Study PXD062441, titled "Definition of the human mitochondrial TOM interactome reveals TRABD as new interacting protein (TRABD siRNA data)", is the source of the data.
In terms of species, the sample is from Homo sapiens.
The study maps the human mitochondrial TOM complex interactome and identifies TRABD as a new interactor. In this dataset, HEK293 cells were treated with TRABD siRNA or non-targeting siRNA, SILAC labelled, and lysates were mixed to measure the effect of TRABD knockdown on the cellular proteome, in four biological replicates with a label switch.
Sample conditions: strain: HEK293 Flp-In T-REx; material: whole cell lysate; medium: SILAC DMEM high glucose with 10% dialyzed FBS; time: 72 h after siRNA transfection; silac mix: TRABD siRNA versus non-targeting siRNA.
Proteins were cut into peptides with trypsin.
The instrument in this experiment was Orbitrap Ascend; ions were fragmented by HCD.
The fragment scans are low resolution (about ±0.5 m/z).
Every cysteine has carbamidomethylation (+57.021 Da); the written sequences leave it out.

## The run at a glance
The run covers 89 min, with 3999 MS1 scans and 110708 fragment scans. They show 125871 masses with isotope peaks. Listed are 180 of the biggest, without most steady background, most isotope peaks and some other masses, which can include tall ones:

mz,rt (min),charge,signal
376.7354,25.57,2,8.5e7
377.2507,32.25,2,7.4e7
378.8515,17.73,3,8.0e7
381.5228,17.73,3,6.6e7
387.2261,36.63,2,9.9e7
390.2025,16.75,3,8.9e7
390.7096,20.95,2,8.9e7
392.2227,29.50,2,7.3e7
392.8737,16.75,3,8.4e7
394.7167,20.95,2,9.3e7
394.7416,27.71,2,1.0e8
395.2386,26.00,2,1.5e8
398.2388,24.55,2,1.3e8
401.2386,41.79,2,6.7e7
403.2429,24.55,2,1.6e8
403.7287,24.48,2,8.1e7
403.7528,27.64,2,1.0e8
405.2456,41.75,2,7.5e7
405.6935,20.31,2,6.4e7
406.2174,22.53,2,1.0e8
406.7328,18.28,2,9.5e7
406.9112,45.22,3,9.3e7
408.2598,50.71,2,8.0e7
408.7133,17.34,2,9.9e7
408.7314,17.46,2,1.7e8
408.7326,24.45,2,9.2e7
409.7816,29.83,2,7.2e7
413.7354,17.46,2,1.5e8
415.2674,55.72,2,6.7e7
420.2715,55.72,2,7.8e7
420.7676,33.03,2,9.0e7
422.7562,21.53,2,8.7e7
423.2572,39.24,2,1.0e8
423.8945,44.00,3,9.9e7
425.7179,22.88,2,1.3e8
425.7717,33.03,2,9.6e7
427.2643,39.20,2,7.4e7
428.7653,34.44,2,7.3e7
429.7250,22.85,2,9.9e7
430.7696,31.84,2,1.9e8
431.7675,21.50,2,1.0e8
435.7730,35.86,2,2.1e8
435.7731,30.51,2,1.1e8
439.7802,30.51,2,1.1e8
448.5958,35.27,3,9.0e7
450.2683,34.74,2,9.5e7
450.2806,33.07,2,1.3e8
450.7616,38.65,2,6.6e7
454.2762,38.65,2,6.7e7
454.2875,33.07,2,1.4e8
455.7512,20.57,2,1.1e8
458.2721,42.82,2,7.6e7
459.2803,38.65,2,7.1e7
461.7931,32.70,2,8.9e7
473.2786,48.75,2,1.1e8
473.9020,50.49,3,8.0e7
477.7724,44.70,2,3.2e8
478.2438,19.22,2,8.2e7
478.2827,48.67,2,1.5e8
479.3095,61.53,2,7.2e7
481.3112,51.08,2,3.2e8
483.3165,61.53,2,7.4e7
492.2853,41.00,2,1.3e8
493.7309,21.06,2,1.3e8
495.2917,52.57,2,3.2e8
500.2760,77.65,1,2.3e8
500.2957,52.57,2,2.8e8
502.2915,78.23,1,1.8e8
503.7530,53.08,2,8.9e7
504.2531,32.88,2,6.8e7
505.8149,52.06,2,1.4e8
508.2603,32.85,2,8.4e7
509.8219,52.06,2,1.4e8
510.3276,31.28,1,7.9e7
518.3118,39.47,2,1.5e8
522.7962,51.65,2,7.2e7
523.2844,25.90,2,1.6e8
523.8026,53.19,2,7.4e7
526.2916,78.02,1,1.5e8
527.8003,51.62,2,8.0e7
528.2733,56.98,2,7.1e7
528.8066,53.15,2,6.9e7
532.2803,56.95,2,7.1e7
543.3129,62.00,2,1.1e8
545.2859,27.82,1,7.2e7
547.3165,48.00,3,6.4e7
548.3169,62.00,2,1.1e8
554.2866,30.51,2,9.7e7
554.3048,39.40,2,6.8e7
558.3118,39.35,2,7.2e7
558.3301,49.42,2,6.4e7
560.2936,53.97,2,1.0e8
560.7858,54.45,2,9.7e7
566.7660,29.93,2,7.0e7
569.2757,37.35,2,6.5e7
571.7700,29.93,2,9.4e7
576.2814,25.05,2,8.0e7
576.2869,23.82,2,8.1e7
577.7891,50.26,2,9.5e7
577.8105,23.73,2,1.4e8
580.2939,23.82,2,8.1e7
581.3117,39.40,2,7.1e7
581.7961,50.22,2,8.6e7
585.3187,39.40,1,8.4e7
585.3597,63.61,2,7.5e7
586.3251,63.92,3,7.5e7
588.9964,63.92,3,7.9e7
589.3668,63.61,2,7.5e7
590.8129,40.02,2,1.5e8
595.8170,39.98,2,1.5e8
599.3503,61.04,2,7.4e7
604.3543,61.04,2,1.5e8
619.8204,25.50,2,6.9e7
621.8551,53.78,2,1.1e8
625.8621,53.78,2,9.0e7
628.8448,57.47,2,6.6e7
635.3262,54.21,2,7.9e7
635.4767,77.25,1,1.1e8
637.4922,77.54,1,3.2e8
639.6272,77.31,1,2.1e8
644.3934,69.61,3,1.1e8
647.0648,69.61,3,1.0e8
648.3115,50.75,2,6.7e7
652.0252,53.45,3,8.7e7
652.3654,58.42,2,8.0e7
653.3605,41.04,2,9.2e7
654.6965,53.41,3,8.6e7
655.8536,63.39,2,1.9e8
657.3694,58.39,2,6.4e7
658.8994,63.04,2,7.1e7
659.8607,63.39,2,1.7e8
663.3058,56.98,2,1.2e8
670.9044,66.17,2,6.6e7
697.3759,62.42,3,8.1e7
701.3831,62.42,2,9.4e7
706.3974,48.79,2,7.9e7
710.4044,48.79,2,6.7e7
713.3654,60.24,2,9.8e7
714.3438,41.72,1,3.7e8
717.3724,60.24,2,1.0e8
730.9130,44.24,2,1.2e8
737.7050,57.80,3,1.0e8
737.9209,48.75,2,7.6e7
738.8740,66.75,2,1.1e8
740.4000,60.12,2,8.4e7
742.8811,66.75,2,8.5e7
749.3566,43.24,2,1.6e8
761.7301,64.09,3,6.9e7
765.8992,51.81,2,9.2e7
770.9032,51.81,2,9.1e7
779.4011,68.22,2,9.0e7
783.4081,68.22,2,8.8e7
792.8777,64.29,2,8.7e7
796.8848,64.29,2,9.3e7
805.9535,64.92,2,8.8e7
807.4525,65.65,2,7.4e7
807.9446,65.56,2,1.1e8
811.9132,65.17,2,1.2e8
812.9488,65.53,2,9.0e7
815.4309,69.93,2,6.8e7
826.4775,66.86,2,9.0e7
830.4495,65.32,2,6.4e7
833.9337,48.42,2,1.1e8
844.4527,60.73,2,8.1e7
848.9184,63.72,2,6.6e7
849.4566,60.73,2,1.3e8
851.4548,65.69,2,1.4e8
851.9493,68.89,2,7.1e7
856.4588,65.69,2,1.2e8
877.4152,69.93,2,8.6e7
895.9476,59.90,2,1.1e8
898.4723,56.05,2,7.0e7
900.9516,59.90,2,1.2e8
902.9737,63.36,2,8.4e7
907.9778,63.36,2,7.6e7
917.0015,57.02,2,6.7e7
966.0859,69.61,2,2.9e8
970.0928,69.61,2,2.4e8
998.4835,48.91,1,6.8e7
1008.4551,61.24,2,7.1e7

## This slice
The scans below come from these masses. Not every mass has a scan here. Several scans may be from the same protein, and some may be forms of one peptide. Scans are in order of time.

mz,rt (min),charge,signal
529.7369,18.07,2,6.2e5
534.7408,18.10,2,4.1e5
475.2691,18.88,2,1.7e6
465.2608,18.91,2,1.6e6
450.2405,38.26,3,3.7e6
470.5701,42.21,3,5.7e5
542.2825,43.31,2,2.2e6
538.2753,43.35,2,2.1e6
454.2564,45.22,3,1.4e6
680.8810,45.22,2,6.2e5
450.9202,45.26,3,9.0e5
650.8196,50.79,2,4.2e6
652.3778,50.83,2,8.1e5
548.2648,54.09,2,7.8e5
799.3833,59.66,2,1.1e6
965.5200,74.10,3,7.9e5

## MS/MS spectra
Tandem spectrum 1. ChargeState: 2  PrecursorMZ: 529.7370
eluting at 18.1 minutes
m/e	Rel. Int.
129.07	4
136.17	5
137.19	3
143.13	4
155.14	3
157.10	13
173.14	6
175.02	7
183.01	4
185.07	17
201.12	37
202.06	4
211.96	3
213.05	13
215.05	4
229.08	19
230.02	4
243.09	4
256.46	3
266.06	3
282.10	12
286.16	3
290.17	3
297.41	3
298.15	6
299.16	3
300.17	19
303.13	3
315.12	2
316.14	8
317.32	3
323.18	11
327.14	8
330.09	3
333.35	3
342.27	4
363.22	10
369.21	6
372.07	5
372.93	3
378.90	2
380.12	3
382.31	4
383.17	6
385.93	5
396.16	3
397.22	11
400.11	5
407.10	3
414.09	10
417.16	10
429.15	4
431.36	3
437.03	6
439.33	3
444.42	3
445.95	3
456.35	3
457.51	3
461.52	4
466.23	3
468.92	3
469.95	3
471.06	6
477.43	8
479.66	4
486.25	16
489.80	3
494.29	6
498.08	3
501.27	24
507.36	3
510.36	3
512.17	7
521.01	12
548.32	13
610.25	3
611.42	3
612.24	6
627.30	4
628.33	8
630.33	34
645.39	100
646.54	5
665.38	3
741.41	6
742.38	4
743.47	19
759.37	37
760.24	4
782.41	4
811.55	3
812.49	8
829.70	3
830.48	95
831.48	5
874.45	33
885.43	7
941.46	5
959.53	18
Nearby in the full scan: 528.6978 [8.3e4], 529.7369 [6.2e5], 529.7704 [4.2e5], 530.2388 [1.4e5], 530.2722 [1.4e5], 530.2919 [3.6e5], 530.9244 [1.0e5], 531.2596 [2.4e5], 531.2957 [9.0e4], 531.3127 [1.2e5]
Sequence: SPDNPMNQR (very high, 99%)
From: Coiled-coil domain-containing protein 124 (CCDC124, Q96CT7)
Peak identities:
| m/z | ion |
|---|---|
| 157.10 | a2 or y1-18 |
| 185.07 | b2 |
| 282.10 | b3-18 |
| 286.16 | y2-17 |
| 300.17 | b3 |
| 303.13 | y2 |
| 323.18 | y5(2+) |
| 396.16 | b4-18 |
| 397.22 | b4-17 |
| 414.09 | b4 |
| 417.16 | y3 |
| 477.43 | y8-18(2+) |
| 486.25 | y8(2+) |
| 494.29 | b5-17 |
| 521.01 | precursor-18(2+) |
| 548.32 | y4 |
| 628.33 | y5-17 |
| 645.39 | y5 |
| 646.54 | y5 M+1 |
| 759.37 | y6 |
| 760.24 | y6 M+1 |
| 874.45 | y7 |

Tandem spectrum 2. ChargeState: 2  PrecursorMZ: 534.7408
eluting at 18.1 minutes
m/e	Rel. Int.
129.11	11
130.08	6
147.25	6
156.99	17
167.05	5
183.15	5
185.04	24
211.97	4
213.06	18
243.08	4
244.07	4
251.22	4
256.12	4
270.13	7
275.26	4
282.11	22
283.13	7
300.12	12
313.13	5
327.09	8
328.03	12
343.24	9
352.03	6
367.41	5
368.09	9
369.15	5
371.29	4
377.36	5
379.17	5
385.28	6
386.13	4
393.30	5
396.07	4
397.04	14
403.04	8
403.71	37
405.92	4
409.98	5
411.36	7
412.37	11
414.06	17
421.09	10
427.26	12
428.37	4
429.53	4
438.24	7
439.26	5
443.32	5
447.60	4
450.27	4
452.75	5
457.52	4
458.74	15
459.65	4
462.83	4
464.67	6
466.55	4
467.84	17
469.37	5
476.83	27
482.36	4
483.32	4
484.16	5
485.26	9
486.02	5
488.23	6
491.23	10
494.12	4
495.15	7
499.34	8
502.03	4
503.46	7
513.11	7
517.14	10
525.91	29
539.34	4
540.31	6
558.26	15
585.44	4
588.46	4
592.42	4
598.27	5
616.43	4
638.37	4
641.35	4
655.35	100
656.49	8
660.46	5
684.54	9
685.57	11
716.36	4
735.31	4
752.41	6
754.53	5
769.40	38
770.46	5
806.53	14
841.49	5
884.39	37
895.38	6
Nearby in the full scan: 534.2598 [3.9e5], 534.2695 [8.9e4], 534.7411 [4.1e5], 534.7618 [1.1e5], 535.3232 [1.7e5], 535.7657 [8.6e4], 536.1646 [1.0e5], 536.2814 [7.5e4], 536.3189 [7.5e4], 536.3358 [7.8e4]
Relative to scan 1, the neutral mass is about 10.01 Da heavier. The peaks in common include scan 1's b3 and b4. Moved by the same mass: scan 1's y2 to 313.13, y3 to 427.26, y4 to 558.26, y5 to 655.35, y6 to 769.40.
Sequence: SPDNPMNQR(+10) (very high, 99%)
From: Coiled-coil domain-containing protein 124 (CCDC124, Q96CT7)
Peak identities:
| m/z | ion |
|---|---|
| 156.99 | a2 |
| 185.04 | b2 or y1 |
| 282.11 | b3-18 |
| 300.12 | b3 |
| 313.13 | y2 |
| 397.04 | b4-17 |
| 414.06 | b4 |
| 427.26 | y3 |
| 428.37 | y3 M+1 |
| 491.23 | y8(2+) |
| 525.91 | precursor-18(2+) |
| 558.26 | y4 |
| 655.35 | y5 |
| 656.49 | y5 M+1 |
| 769.40 | y6 |
| 770.46 | y6 M+1 |
| 884.39 | y7 |

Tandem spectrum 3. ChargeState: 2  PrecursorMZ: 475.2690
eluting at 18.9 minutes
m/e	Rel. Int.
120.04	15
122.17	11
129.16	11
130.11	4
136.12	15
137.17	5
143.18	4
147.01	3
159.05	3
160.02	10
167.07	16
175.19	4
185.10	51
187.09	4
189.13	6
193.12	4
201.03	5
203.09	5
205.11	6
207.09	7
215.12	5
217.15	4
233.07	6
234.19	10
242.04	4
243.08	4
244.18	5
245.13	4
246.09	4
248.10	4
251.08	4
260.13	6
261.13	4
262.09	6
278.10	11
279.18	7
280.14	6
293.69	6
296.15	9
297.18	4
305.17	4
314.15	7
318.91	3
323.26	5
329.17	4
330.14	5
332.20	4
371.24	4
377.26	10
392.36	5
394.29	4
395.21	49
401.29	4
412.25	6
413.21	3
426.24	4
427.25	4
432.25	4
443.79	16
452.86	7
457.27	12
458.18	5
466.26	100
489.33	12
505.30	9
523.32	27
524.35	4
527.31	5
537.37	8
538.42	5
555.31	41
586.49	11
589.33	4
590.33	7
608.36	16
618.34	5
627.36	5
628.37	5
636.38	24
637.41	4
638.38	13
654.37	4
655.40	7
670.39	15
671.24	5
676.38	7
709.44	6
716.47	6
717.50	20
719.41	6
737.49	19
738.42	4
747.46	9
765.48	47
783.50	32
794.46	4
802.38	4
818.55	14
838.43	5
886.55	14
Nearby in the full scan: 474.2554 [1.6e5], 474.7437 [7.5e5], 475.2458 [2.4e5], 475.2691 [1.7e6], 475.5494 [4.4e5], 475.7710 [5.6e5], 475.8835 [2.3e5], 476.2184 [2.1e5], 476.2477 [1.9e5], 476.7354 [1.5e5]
Sequence: R(+10)LDQLER(+10) (very high, 99%)
From: Coiled-coil domain-containing protein 124 (CCDC124, Q96CT7)
Peak identities:
| m/z | ion |
|---|---|
| 167.07 | y1-18 |
| 185.10 | y1 |
| 278.10 | y4(2+) |
| 296.15 | y2-18 |
| 314.15 | y2 |
| 377.26 | b3-18 |
| 395.21 | b3 |
| 427.25 | y3 |
| 466.26 | precursor-18(2+) |
| 505.30 | b4-18 |
| 523.32 | b4 |
| 524.35 | b4 M+1 |
| 537.37 | y4-18 |
| 555.31 | y4 |
| 608.36 | a5 |
| 618.34 | b5-18 |
| 636.38 | b5 |
| 637.41 | b5 M+1 |
| 670.39 | y5 |
| 671.24 | y5 M+1 |
| 747.46 | b6-18 |
| 765.48 | b6 |
| 783.50 | y6 |

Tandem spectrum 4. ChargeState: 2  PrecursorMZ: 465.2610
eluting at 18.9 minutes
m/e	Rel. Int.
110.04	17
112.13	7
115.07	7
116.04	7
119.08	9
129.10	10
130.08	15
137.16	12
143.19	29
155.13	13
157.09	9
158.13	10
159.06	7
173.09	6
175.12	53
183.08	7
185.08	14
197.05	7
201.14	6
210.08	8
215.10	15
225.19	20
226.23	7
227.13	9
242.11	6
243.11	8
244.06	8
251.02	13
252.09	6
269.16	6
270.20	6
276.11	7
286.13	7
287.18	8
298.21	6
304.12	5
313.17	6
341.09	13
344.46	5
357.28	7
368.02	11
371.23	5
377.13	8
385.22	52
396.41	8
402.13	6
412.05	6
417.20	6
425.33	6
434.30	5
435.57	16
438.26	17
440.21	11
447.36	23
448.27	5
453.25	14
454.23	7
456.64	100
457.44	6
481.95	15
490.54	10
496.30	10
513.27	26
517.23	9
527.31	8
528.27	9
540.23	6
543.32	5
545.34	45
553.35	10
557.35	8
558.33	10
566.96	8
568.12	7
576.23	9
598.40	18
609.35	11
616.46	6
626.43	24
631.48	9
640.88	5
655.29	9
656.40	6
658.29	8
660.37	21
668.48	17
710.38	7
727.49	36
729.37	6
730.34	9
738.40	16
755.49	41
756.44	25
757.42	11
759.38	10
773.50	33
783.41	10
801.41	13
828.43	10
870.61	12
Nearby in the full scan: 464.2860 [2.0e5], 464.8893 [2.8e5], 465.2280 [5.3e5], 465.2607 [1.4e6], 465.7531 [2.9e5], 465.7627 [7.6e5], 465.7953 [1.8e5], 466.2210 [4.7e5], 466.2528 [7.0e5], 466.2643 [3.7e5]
Sequence: RLDQLER (very high, 99%)
From: Coiled-coil domain-containing protein 124 (CCDC124, Q96CT7)
Peak identities:
| m/z | ion |
|---|---|
| 129.10 | a1 |
| 157.09 | y1-18 |
| 158.13 | y1-17 |
| 175.12 | y1 |
| 287.18 | y2-17 |
| 304.12 | y2 |
| 357.28 | a3 |
| 385.22 | b3 |
| 417.20 | y3 |
| 456.64 | precursor-18(2+) |
| 496.30 | b4-17 |
| 513.27 | b4 |
| 527.31 | y4-18 |
| 528.27 | y4-17 |
| 545.34 | y4 |
| 598.40 | a5 |
| 609.35 | b5-17 |
| 626.43 | b5 |
| 660.37 | y5 |
| 727.49 | a6 |
| 738.40 | b6-17 |
| 755.49 | b6 |
| 773.50 | y6 |

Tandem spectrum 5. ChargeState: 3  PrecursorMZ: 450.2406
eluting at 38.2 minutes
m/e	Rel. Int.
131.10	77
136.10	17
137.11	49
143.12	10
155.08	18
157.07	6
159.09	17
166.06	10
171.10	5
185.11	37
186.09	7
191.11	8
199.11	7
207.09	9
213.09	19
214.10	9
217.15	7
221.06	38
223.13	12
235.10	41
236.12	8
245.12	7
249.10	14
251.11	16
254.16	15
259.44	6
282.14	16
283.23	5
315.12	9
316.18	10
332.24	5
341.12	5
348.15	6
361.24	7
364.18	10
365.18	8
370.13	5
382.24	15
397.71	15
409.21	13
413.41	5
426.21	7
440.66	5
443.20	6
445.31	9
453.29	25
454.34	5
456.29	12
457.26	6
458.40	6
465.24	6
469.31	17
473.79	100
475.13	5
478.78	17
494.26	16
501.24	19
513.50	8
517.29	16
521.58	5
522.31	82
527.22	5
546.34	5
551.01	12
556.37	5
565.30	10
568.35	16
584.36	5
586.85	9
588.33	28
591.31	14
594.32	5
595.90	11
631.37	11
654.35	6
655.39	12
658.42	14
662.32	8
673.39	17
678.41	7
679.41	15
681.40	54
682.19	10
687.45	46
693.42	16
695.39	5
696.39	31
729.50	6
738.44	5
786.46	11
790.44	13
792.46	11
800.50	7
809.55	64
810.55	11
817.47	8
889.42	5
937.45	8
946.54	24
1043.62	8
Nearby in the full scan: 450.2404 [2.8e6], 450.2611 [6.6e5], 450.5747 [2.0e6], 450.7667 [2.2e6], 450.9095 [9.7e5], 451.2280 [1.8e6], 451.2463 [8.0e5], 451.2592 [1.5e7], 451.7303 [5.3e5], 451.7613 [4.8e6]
Sequence: SAFPHLQDAQVK(+8) (very high, 99%)
From: Exportin-1 (XPO1, O14980)
Peak identities:
| m/z | ion |
|---|---|
| 131.10 | a2 |
| 137.11 | y1-18 |
| 155.08 | y1 |
| 159.09 | b2 |
| 254.16 | y2 |
| 382.24 | y3 |
| 453.29 | y4 |
| 454.34 | y4 M+1 |
| 473.79 | y8(2+) |
| 522.31 | y9(2+) |
| 568.35 | y5 |
| 595.90 | y10(2+) |
| 631.37 | y11(2+) |
| 678.41 | y6-18 |
| 679.41 | y6-17 |
| 696.39 | y6 |
| 792.46 | y7-17 |
| 809.55 | y7 |
| 810.55 | y7 M+1 |
| 946.54 | y8 |
| 1043.62 | y9 |

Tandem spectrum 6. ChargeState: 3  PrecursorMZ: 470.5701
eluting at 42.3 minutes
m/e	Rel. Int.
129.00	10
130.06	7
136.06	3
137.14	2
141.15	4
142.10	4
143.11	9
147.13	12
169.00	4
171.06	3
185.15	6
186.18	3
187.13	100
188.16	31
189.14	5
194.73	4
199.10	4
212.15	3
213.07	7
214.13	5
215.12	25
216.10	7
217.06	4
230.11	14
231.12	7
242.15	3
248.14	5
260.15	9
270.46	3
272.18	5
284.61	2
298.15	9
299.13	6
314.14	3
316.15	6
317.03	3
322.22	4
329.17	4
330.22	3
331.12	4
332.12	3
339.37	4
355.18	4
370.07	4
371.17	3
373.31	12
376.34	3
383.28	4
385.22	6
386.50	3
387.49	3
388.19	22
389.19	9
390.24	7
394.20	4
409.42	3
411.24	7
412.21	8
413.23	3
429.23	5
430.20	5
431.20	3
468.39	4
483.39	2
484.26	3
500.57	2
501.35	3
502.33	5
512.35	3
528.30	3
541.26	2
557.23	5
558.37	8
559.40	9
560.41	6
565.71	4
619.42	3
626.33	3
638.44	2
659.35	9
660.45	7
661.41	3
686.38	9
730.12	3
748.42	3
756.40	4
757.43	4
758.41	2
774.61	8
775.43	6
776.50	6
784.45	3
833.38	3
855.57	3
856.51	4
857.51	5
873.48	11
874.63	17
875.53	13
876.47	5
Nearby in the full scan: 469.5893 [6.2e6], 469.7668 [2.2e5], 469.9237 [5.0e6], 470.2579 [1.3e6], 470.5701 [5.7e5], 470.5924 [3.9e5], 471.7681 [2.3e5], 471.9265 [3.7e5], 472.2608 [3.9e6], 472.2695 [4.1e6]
Sequence: QMIEEEDKFIK (high, 90%)
From: Coiled-coil domain-containing protein 172 (CCDC172, P0C7W6)
Peak identities:
| m/z | ion |
|---|---|
| 129.00 | y1-18 |
| 147.13 | y1 |
| 187.13 | b3(2+) |
| 260.15 | y2 or b2 |
| 373.31 | b3 |

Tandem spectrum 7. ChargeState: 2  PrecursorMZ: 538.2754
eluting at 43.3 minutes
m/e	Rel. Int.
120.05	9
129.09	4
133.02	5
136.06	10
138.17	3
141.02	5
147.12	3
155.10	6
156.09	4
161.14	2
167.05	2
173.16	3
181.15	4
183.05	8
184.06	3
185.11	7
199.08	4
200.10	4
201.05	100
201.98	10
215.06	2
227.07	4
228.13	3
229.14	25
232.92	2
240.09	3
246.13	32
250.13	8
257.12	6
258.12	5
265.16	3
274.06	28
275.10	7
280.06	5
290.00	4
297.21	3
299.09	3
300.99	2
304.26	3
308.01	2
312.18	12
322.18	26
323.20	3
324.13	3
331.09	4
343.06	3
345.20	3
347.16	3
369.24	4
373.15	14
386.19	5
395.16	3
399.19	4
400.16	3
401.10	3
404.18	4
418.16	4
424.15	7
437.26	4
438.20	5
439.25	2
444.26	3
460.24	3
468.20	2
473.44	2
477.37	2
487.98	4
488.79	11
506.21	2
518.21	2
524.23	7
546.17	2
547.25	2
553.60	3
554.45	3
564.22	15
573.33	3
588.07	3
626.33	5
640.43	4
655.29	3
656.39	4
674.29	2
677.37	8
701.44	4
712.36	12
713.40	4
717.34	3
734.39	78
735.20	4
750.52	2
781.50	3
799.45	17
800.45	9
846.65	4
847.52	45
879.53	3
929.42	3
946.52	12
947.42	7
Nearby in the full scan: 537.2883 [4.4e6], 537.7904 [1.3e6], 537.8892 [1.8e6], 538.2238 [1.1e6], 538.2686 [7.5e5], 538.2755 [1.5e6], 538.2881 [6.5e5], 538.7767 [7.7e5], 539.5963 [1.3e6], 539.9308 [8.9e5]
Sequence: DLLGLCEQK (very high, 99%)
From: Exportin-1 (XPO1, O14980)
Peak identities:
| m/z | ion |
|---|---|
| 129.09 | y1-18 |
| 147.12 | y1 |
| 201.05 | a2 |
| 229.14 | b2 |
| 324.13 | b3-18 |
| 386.19 | y3-18 |
| 399.19 | b4 |
| 404.18 | y3 |
| 564.22 | y4 |
| 677.37 | y5 |
| 717.34 | y6-17 |
| 734.39 | y6 |
| 735.20 | y6 M+1 |
| 847.52 | y7 |
| 929.42 | b8 |

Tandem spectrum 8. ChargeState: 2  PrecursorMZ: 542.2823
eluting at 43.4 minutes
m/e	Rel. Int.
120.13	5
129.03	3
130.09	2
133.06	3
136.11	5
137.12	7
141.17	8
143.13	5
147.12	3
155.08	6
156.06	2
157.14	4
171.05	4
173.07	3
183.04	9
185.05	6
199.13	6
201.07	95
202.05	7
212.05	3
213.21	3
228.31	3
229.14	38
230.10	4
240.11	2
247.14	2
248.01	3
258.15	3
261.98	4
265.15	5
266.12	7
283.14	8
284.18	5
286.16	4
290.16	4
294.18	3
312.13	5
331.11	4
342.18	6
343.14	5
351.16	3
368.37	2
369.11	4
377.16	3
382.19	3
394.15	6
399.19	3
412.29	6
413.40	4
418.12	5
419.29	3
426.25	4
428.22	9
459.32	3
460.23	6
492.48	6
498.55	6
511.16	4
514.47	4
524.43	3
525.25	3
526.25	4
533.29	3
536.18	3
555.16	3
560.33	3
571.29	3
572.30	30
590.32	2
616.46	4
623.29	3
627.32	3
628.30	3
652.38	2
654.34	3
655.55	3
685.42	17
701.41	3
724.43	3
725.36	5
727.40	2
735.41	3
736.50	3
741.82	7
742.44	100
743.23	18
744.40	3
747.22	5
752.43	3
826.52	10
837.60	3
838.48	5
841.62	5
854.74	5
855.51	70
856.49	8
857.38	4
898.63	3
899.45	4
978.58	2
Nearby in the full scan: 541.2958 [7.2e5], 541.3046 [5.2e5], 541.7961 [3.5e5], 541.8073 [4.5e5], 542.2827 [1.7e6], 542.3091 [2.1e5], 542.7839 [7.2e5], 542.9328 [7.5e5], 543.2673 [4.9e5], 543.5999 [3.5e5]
Against scan 7, the neutral mass is about 8.01 Da heavier. The peaks in common include that scan's b2 and b4. Moved by the same mass: scan 7's y1 to 155.08, y3 to 412.29, y4 to 572.30, y5 to 685.42, y6 to 742.44.
Sequence: DLLGLCEQK(+8) (very high, 99%)
From: Exportin-1 (XPO1, O14980)
Peak identities:
| m/z | ion |
|---|---|
| 137.12 | y1-18 |
| 155.08 | y1 |
| 201.07 | a2 |
| 229.14 | b2 |
| 283.14 | y2 |
| 342.18 | b3 |
| 399.19 | b4 |
| 412.29 | y3 |
| 428.22 | y7(2+) |
| 572.30 | y4 |
| 654.34 | b6-18 |
| 685.42 | y5 |
| 724.43 | y6-18 |
| 725.36 | y6-17 |
| 742.44 | y6 |
| 838.48 | y7-17 |
| 855.51 | y7 |
| 856.49 | y7 M+1 |

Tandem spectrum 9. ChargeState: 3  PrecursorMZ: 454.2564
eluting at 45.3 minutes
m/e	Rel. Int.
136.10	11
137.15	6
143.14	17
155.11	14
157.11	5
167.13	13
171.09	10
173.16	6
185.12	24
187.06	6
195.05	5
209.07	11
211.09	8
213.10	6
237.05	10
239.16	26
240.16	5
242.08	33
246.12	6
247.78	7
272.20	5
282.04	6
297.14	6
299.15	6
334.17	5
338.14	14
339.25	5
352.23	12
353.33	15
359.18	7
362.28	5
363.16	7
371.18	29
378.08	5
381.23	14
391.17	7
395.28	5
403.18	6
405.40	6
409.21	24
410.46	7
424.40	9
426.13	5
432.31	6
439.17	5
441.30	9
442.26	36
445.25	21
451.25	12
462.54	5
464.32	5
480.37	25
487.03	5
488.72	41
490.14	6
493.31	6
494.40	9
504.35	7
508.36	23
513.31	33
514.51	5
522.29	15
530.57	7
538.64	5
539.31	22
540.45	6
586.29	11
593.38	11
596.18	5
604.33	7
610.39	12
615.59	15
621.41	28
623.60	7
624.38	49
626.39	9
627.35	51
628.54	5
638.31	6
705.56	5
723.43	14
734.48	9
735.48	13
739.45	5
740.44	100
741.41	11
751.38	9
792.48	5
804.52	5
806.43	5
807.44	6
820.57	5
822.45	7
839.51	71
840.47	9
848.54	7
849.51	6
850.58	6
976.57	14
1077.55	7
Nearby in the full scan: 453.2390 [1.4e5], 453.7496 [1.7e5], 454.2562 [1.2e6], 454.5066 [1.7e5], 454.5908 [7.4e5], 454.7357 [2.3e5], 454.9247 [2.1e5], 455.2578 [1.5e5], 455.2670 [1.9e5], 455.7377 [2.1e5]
Sequence: LGITHVLNAAEGR(+10) (very high, 99%)
From: Dual specificity protein phosphatase 3 (DUSP3, P51452)
Peak identities:
| m/z | ion |
|---|---|
| 143.14 | a2 |
| 167.13 | y1-18 |
| 171.09 | b2 |
| 185.12 | y1 |
| 242.08 | y2 |
| 371.18 | y3 |
| 442.26 | y4 |
| 488.72 | y9(2+) |
| 504.35 | b5-18 |
| 513.31 | y5 |
| 522.29 | b5 |
| 539.31 | y10(2+) |
| 621.41 | b6 |
| 624.38 | y12(2+) |
| 627.35 | y6 |
| 628.54 | y6 M+1 |
| 723.43 | y7-17 |
| 734.48 | b7 |
| 740.44 | y7 |
| 741.41 | y7 M+1 |
| 839.51 | y8 |
| 840.47 | y8 M+1 |
| 848.54 | b8 |
| 976.57 | y9 |
| 1077.55 | y10 |

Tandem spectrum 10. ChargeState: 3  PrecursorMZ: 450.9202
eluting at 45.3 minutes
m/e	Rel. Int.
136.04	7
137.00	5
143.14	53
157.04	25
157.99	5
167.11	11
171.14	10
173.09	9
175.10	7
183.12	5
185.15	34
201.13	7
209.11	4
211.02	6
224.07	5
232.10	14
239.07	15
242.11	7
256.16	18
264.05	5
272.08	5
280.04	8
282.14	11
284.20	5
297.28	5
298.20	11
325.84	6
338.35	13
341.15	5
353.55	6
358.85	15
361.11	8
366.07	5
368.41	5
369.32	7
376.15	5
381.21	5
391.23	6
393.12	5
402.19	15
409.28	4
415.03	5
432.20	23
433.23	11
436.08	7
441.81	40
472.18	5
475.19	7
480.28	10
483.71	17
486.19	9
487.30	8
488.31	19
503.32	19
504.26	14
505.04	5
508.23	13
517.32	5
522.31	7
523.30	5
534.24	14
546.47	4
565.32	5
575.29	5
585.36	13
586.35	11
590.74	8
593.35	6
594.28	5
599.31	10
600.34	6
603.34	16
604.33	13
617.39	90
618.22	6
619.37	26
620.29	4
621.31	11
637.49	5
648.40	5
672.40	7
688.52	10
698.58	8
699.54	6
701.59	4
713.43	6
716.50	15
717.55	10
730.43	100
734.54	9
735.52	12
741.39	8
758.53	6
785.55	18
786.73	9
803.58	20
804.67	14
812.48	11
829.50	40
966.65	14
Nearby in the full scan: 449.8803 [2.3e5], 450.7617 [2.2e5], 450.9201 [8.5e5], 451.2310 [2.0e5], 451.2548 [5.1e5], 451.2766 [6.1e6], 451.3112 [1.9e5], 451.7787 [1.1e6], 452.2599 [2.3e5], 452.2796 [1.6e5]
Relative to scan 9, this peptide measures about 10.01 Da lighter. Shared peaks include that scan's b2, b5, b6 and b7. Moved by the same mass: that scan's y1 to 175.10, y2 to 232.10, y3 to 361.11, y4 to 432.20, y5 to 503.32.
Sequence: LGITHVLNAAEGR (very high, 99%)
From: Dual specificity protein phosphatase 3 (DUSP3, P51452)
Peak identities:
| m/z | ion |
|---|---|
| 143.14 | a2 |
| 171.14 | b2 |
| 175.10 | y1 |
| 232.10 | y2 |
| 256.16 | a3 |
| 284.20 | b3 |
| 358.85 | b7-18(2+) |
| 361.11 | y3 |
| 432.20 | y4 |
| 483.71 | y9(2+) |
| 503.32 | y5 |
| 522.31 | b5 |
| 534.24 | y10(2+) |
| 590.74 | y11(2+) |
| 617.39 | y6 |
| 618.22 | y6 M+1 |
| 619.37 | y12(2+) |
| 621.31 | b6 |
| 716.50 | b7-18 |
| 730.43 | y7 |
| 734.54 | b7 |
| 829.50 | y8 |
| 966.65 | y9 |

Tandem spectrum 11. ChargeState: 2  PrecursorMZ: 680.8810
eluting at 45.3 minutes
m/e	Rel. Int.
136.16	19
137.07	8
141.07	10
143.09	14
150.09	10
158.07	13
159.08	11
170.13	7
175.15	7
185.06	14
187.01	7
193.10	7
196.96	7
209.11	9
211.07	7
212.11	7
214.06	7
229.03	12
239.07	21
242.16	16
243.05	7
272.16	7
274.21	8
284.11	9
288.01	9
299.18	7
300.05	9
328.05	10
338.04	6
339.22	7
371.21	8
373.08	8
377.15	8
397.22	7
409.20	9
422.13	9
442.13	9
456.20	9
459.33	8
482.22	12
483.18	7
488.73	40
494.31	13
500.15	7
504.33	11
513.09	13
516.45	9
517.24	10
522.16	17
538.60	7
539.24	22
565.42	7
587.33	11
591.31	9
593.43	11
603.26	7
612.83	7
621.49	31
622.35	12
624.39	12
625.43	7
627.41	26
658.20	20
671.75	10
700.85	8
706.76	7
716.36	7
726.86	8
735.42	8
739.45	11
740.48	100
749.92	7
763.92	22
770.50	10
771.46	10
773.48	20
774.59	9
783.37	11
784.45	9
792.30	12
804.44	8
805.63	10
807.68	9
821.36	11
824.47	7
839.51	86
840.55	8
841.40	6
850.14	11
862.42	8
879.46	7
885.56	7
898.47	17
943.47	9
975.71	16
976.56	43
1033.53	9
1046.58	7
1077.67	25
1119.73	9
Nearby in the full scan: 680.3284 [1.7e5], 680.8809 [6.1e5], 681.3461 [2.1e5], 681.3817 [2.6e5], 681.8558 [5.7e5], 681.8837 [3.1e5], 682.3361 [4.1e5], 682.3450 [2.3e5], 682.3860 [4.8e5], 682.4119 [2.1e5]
The same neutral mass as scan 9, in a different charge state and at about the same time. Shared peaks include scan 9's y4, y6, y7, y8, y9, y9(2+), y10 and y12(2+).
Sequence: LGITHVLNAAEGR(+10) (very high, 99%)
From: Dual specificity protein phosphatase 3 (DUSP3, P51452)
Peak identities:
| m/z | ion |
|---|---|
| 143.09 | a2 |
| 185.06 | y1 |
| 242.16 | y2 |
| 284.11 | b3 |
| 371.21 | y3 |
| 442.13 | y4 |
| 488.73 | y9(2+) |
| 494.31 | a5 |
| 504.33 | b5-18 |
| 522.16 | b5 |
| 603.26 | b6-18 |
| 621.49 | b6 |
| 622.35 | b6 M+1 |
| 624.39 | y12(2+) |
| 627.41 | y6 |
| 716.36 | b7-18 |
| 740.48 | y7 |
| 839.51 | y8 |
| 840.55 | y8 M+1 |
| 976.56 | y9 |
| 1077.67 | y10 |
| 1119.73 | b11 |

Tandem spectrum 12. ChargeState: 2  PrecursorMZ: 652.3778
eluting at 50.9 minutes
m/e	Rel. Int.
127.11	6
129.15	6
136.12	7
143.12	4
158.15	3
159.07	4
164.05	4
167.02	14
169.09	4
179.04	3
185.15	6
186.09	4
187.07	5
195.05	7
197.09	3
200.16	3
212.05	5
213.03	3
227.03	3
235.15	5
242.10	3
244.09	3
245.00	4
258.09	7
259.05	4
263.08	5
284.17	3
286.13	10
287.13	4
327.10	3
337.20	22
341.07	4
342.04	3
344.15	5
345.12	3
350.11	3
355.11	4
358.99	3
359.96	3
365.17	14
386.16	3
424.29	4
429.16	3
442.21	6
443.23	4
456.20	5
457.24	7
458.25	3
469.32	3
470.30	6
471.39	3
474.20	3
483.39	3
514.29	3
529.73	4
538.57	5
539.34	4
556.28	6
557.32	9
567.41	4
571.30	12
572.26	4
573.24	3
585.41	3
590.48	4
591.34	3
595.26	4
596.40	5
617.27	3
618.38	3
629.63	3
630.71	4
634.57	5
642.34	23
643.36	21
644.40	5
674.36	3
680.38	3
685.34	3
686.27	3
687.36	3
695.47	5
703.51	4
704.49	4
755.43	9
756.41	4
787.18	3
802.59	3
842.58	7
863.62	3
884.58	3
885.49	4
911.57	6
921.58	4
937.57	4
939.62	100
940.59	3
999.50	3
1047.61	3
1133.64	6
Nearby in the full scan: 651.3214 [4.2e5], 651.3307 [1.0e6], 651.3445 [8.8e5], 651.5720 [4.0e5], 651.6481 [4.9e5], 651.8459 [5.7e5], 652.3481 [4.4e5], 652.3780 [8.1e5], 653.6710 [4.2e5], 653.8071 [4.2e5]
Sequence: AVGHPFVIQLGR(+10) (very high, 99%)
From: Exportin-1 (XPO1, O14980)
Peak identities:
| m/z | ion |
|---|---|
| 143.12 | a2 |
| 167.02 | y1-18 |
| 185.15 | y1 |
| 200.16 | a3 |
| 242.10 | y2 |
| 337.20 | a4 or y3-18 |
| 365.17 | b4 |
| 483.39 | y4 |
| 596.40 | y5 |
| 695.47 | y6 |
| 842.58 | y7 |
| 939.62 | y8 |
| 940.59 | y8 M+1 |
| 1133.64 | y10 |

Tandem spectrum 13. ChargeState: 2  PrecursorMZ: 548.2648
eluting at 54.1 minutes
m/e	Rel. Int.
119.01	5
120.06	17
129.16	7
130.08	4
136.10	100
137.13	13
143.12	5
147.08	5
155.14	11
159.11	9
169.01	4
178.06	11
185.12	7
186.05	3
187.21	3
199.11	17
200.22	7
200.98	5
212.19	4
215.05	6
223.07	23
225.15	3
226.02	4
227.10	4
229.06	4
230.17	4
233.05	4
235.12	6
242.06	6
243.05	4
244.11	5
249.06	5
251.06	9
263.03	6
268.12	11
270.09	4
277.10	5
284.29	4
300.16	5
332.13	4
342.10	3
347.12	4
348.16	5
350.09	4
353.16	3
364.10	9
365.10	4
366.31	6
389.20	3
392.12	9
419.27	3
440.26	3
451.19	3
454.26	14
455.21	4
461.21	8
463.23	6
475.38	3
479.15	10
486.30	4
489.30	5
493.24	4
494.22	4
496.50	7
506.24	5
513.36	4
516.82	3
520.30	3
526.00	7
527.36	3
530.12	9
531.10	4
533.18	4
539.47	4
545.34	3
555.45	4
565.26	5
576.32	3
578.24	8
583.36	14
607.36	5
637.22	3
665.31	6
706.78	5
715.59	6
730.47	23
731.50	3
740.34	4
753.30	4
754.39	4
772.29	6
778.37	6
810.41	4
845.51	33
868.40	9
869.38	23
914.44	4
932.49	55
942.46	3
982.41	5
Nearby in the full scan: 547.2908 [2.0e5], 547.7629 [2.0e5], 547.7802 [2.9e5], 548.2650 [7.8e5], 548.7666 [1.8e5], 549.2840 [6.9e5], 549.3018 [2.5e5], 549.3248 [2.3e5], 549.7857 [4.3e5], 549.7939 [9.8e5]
Sequence: YSDFEWLK(+8) (very high, 99%)
From: Sorting nexin-12 (SNX12, Q9UMY4)
Peak identities:
| m/z | ion |
|---|---|
| 120.06 | imm(F) |
| 155.14 | y1 |
| 159.11 | imm(W) |
| 223.07 | a2 |
| 233.05 | b2-18 |
| 251.06 | b2 |
| 268.12 | y2 |
| 348.16 | b3-18 |
| 454.26 | y3 |
| 455.21 | y3 M+1 |
| 583.36 | y4 |
| 730.47 | y5 |
| 731.50 | y5 M+1 |
| 810.41 | b6-18 |
| 845.51 | y6 |
| 914.44 | y7-18 |
| 932.49 | y7 |

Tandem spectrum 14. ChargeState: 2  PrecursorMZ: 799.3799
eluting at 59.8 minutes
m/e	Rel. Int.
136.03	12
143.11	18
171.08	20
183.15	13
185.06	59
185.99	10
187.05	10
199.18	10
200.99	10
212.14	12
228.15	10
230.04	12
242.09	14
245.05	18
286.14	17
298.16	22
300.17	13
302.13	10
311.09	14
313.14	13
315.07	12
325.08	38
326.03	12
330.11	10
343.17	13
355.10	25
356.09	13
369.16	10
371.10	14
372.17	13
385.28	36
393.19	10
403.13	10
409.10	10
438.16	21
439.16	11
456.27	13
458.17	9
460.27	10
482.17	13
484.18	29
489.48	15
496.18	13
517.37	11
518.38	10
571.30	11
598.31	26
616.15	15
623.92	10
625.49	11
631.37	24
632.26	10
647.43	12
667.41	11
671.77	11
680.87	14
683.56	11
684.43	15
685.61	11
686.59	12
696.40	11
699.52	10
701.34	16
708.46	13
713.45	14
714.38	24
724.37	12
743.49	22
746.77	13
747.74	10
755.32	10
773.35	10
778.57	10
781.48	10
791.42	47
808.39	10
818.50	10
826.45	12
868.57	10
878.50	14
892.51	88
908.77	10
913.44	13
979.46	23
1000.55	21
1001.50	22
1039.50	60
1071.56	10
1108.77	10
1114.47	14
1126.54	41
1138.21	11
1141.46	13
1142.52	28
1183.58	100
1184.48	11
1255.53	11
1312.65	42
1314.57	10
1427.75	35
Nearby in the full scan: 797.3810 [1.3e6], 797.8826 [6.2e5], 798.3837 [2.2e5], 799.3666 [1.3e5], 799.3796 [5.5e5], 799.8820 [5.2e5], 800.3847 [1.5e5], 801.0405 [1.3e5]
Sequence: VADEGSFTCFVSIR(+10) (very high, 99%)
From: CD276 antigen (CD276, Q5ZPR3)
Peak identities:
| m/z | ion |
|---|---|
| 143.11 | a2 |
| 171.08 | b2 |
| 185.06 | y1 |
| 286.14 | b3 |
| 298.16 | y2 |
| 385.28 | y3 |
| 484.18 | y4 |
| 631.37 | y5 |
| 632.26 | y5 M+1 |
| 714.38 | y12(2+) |
| 773.35 | y6-18 |
| 791.42 | y6 |
| 892.51 | y7 |
| 1039.50 | y8 |
| 1114.47 | b10 |
| 1126.54 | y9 |
| 1183.58 | y10 |
| 1184.48 | y10 M+1 |
| 1312.65 | y11 |
| 1427.75 | y12 |

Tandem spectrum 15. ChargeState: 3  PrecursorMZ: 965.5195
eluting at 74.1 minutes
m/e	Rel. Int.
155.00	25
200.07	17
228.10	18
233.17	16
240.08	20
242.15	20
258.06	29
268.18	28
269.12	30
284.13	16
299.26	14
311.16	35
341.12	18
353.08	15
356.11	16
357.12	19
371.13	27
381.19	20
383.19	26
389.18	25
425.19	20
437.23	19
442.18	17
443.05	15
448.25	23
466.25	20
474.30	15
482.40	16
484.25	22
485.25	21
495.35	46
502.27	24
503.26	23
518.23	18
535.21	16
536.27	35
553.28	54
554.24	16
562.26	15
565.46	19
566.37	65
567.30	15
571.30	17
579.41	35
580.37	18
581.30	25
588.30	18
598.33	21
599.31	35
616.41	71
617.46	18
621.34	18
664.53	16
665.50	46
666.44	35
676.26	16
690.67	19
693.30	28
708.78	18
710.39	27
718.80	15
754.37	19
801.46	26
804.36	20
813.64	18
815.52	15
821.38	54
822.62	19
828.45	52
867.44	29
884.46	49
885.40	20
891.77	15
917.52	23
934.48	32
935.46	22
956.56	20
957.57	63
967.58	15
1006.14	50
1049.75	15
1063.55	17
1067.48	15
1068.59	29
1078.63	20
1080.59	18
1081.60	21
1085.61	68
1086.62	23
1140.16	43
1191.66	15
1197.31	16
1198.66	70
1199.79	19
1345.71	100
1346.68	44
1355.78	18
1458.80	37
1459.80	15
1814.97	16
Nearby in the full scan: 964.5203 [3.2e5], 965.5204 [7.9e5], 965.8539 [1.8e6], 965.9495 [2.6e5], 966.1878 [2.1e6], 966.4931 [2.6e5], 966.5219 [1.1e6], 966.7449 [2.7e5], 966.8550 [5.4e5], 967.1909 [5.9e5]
Sequence: ISTSLNPGNPVNNQIFLQEYVANLLK(+8) (very high, 99%)
From: Exportin-1 (XPO1, O14980)
Peak identities:
| m/z | ion |
|---|---|
| 155.00 | y1 |
| 268.18 | y2 |
| 284.13 | b3-18 |
| 371.13 | b4-18 |
| 381.19 | y3 |
| 389.18 | b4 |
| 474.30 | a5 |
| 484.25 | b5-18 |
| 495.35 | y4 |
| 502.27 | b5 |
| 566.37 | y5 |
| 567.30 | y5 M+1 |
| 588.30 | a6 |
| 598.33 | b6-18 |
| 599.31 | b6-17 |
| 616.41 | b6 |
| 617.46 | b6 M+1 |
| 665.50 | y6 |
| 718.80 | b14(2+) |
| 828.45 | y7 |
| 867.44 | b9-17 |
| 884.46 | b9 |
| 885.40 | b9 M+1 |
| 957.57 | y8 |
| 1006.14 | y17(2+) |
| 1063.55 | b11-17 or y18(2+) |
| 1068.59 | y9-17 |
| 1080.59 | b11 |
| 1085.61 | y9 |
| 1086.62 | y9 M+1 |
| 1140.16 | y20(2+) |
| 1191.66 | b22-18(2+) |
| 1197.31 | y21(2+) |
| 1198.66 | y10 |
| 1199.79 | y10 M+1 |
| 1345.71 | y11 |
| 1346.68 | y11 M+1 |
| 1458.80 | y12 |
| 1459.80 | y12 M+1 |
| 1814.97 | y15 |

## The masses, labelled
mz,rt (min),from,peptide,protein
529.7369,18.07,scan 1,SPDNPMNQR,CCDC124
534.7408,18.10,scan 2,SPDNPMNQR(+10),CCDC124
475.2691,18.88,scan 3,R(+10)LDQLER(+10),CCDC124
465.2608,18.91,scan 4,RLDQLER,CCDC124
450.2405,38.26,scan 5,SAFPHLQDAQVK(+8),XPO1
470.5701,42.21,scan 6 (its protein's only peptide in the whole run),QMIEEEDKFIK,CCDC172 (rests on one peptide)
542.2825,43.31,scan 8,DLLGLCEQK(+8),XPO1
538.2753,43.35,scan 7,DLLGLCEQK,XPO1
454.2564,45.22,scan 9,LGITHVLNAAEGR(+10),DUSP3
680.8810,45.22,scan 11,LGITHVLNAAEGR(+10),DUSP3
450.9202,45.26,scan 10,LGITHVLNAAEGR,DUSP3
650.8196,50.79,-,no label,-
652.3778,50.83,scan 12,AVGHPFVIQLGR(+10),XPO1
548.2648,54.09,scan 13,YSDFEWLK(+8),SNX12
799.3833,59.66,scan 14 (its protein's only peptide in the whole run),VADEGSFTCFVSIR(+10),CD276 (rests on one peptide)
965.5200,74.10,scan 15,ISTSLNPGNPVNNQIFLQEYVANLLK(+8),XPO1

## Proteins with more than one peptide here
- Scans 1, 2, 3 and 4: 2 peptides of Coiled-coil domain-containing protein 124 (CCDC124, Q96CT7). These scans cover residues 60-66 and 207-215 of its 223 residues.
- Scans 5, 7, 8, 12 and 15: 4 peptides of Exportin-1 (XPO1, O14980). These scans cover residues 523-531, 701-712 and 958-995 of its 1071 residues.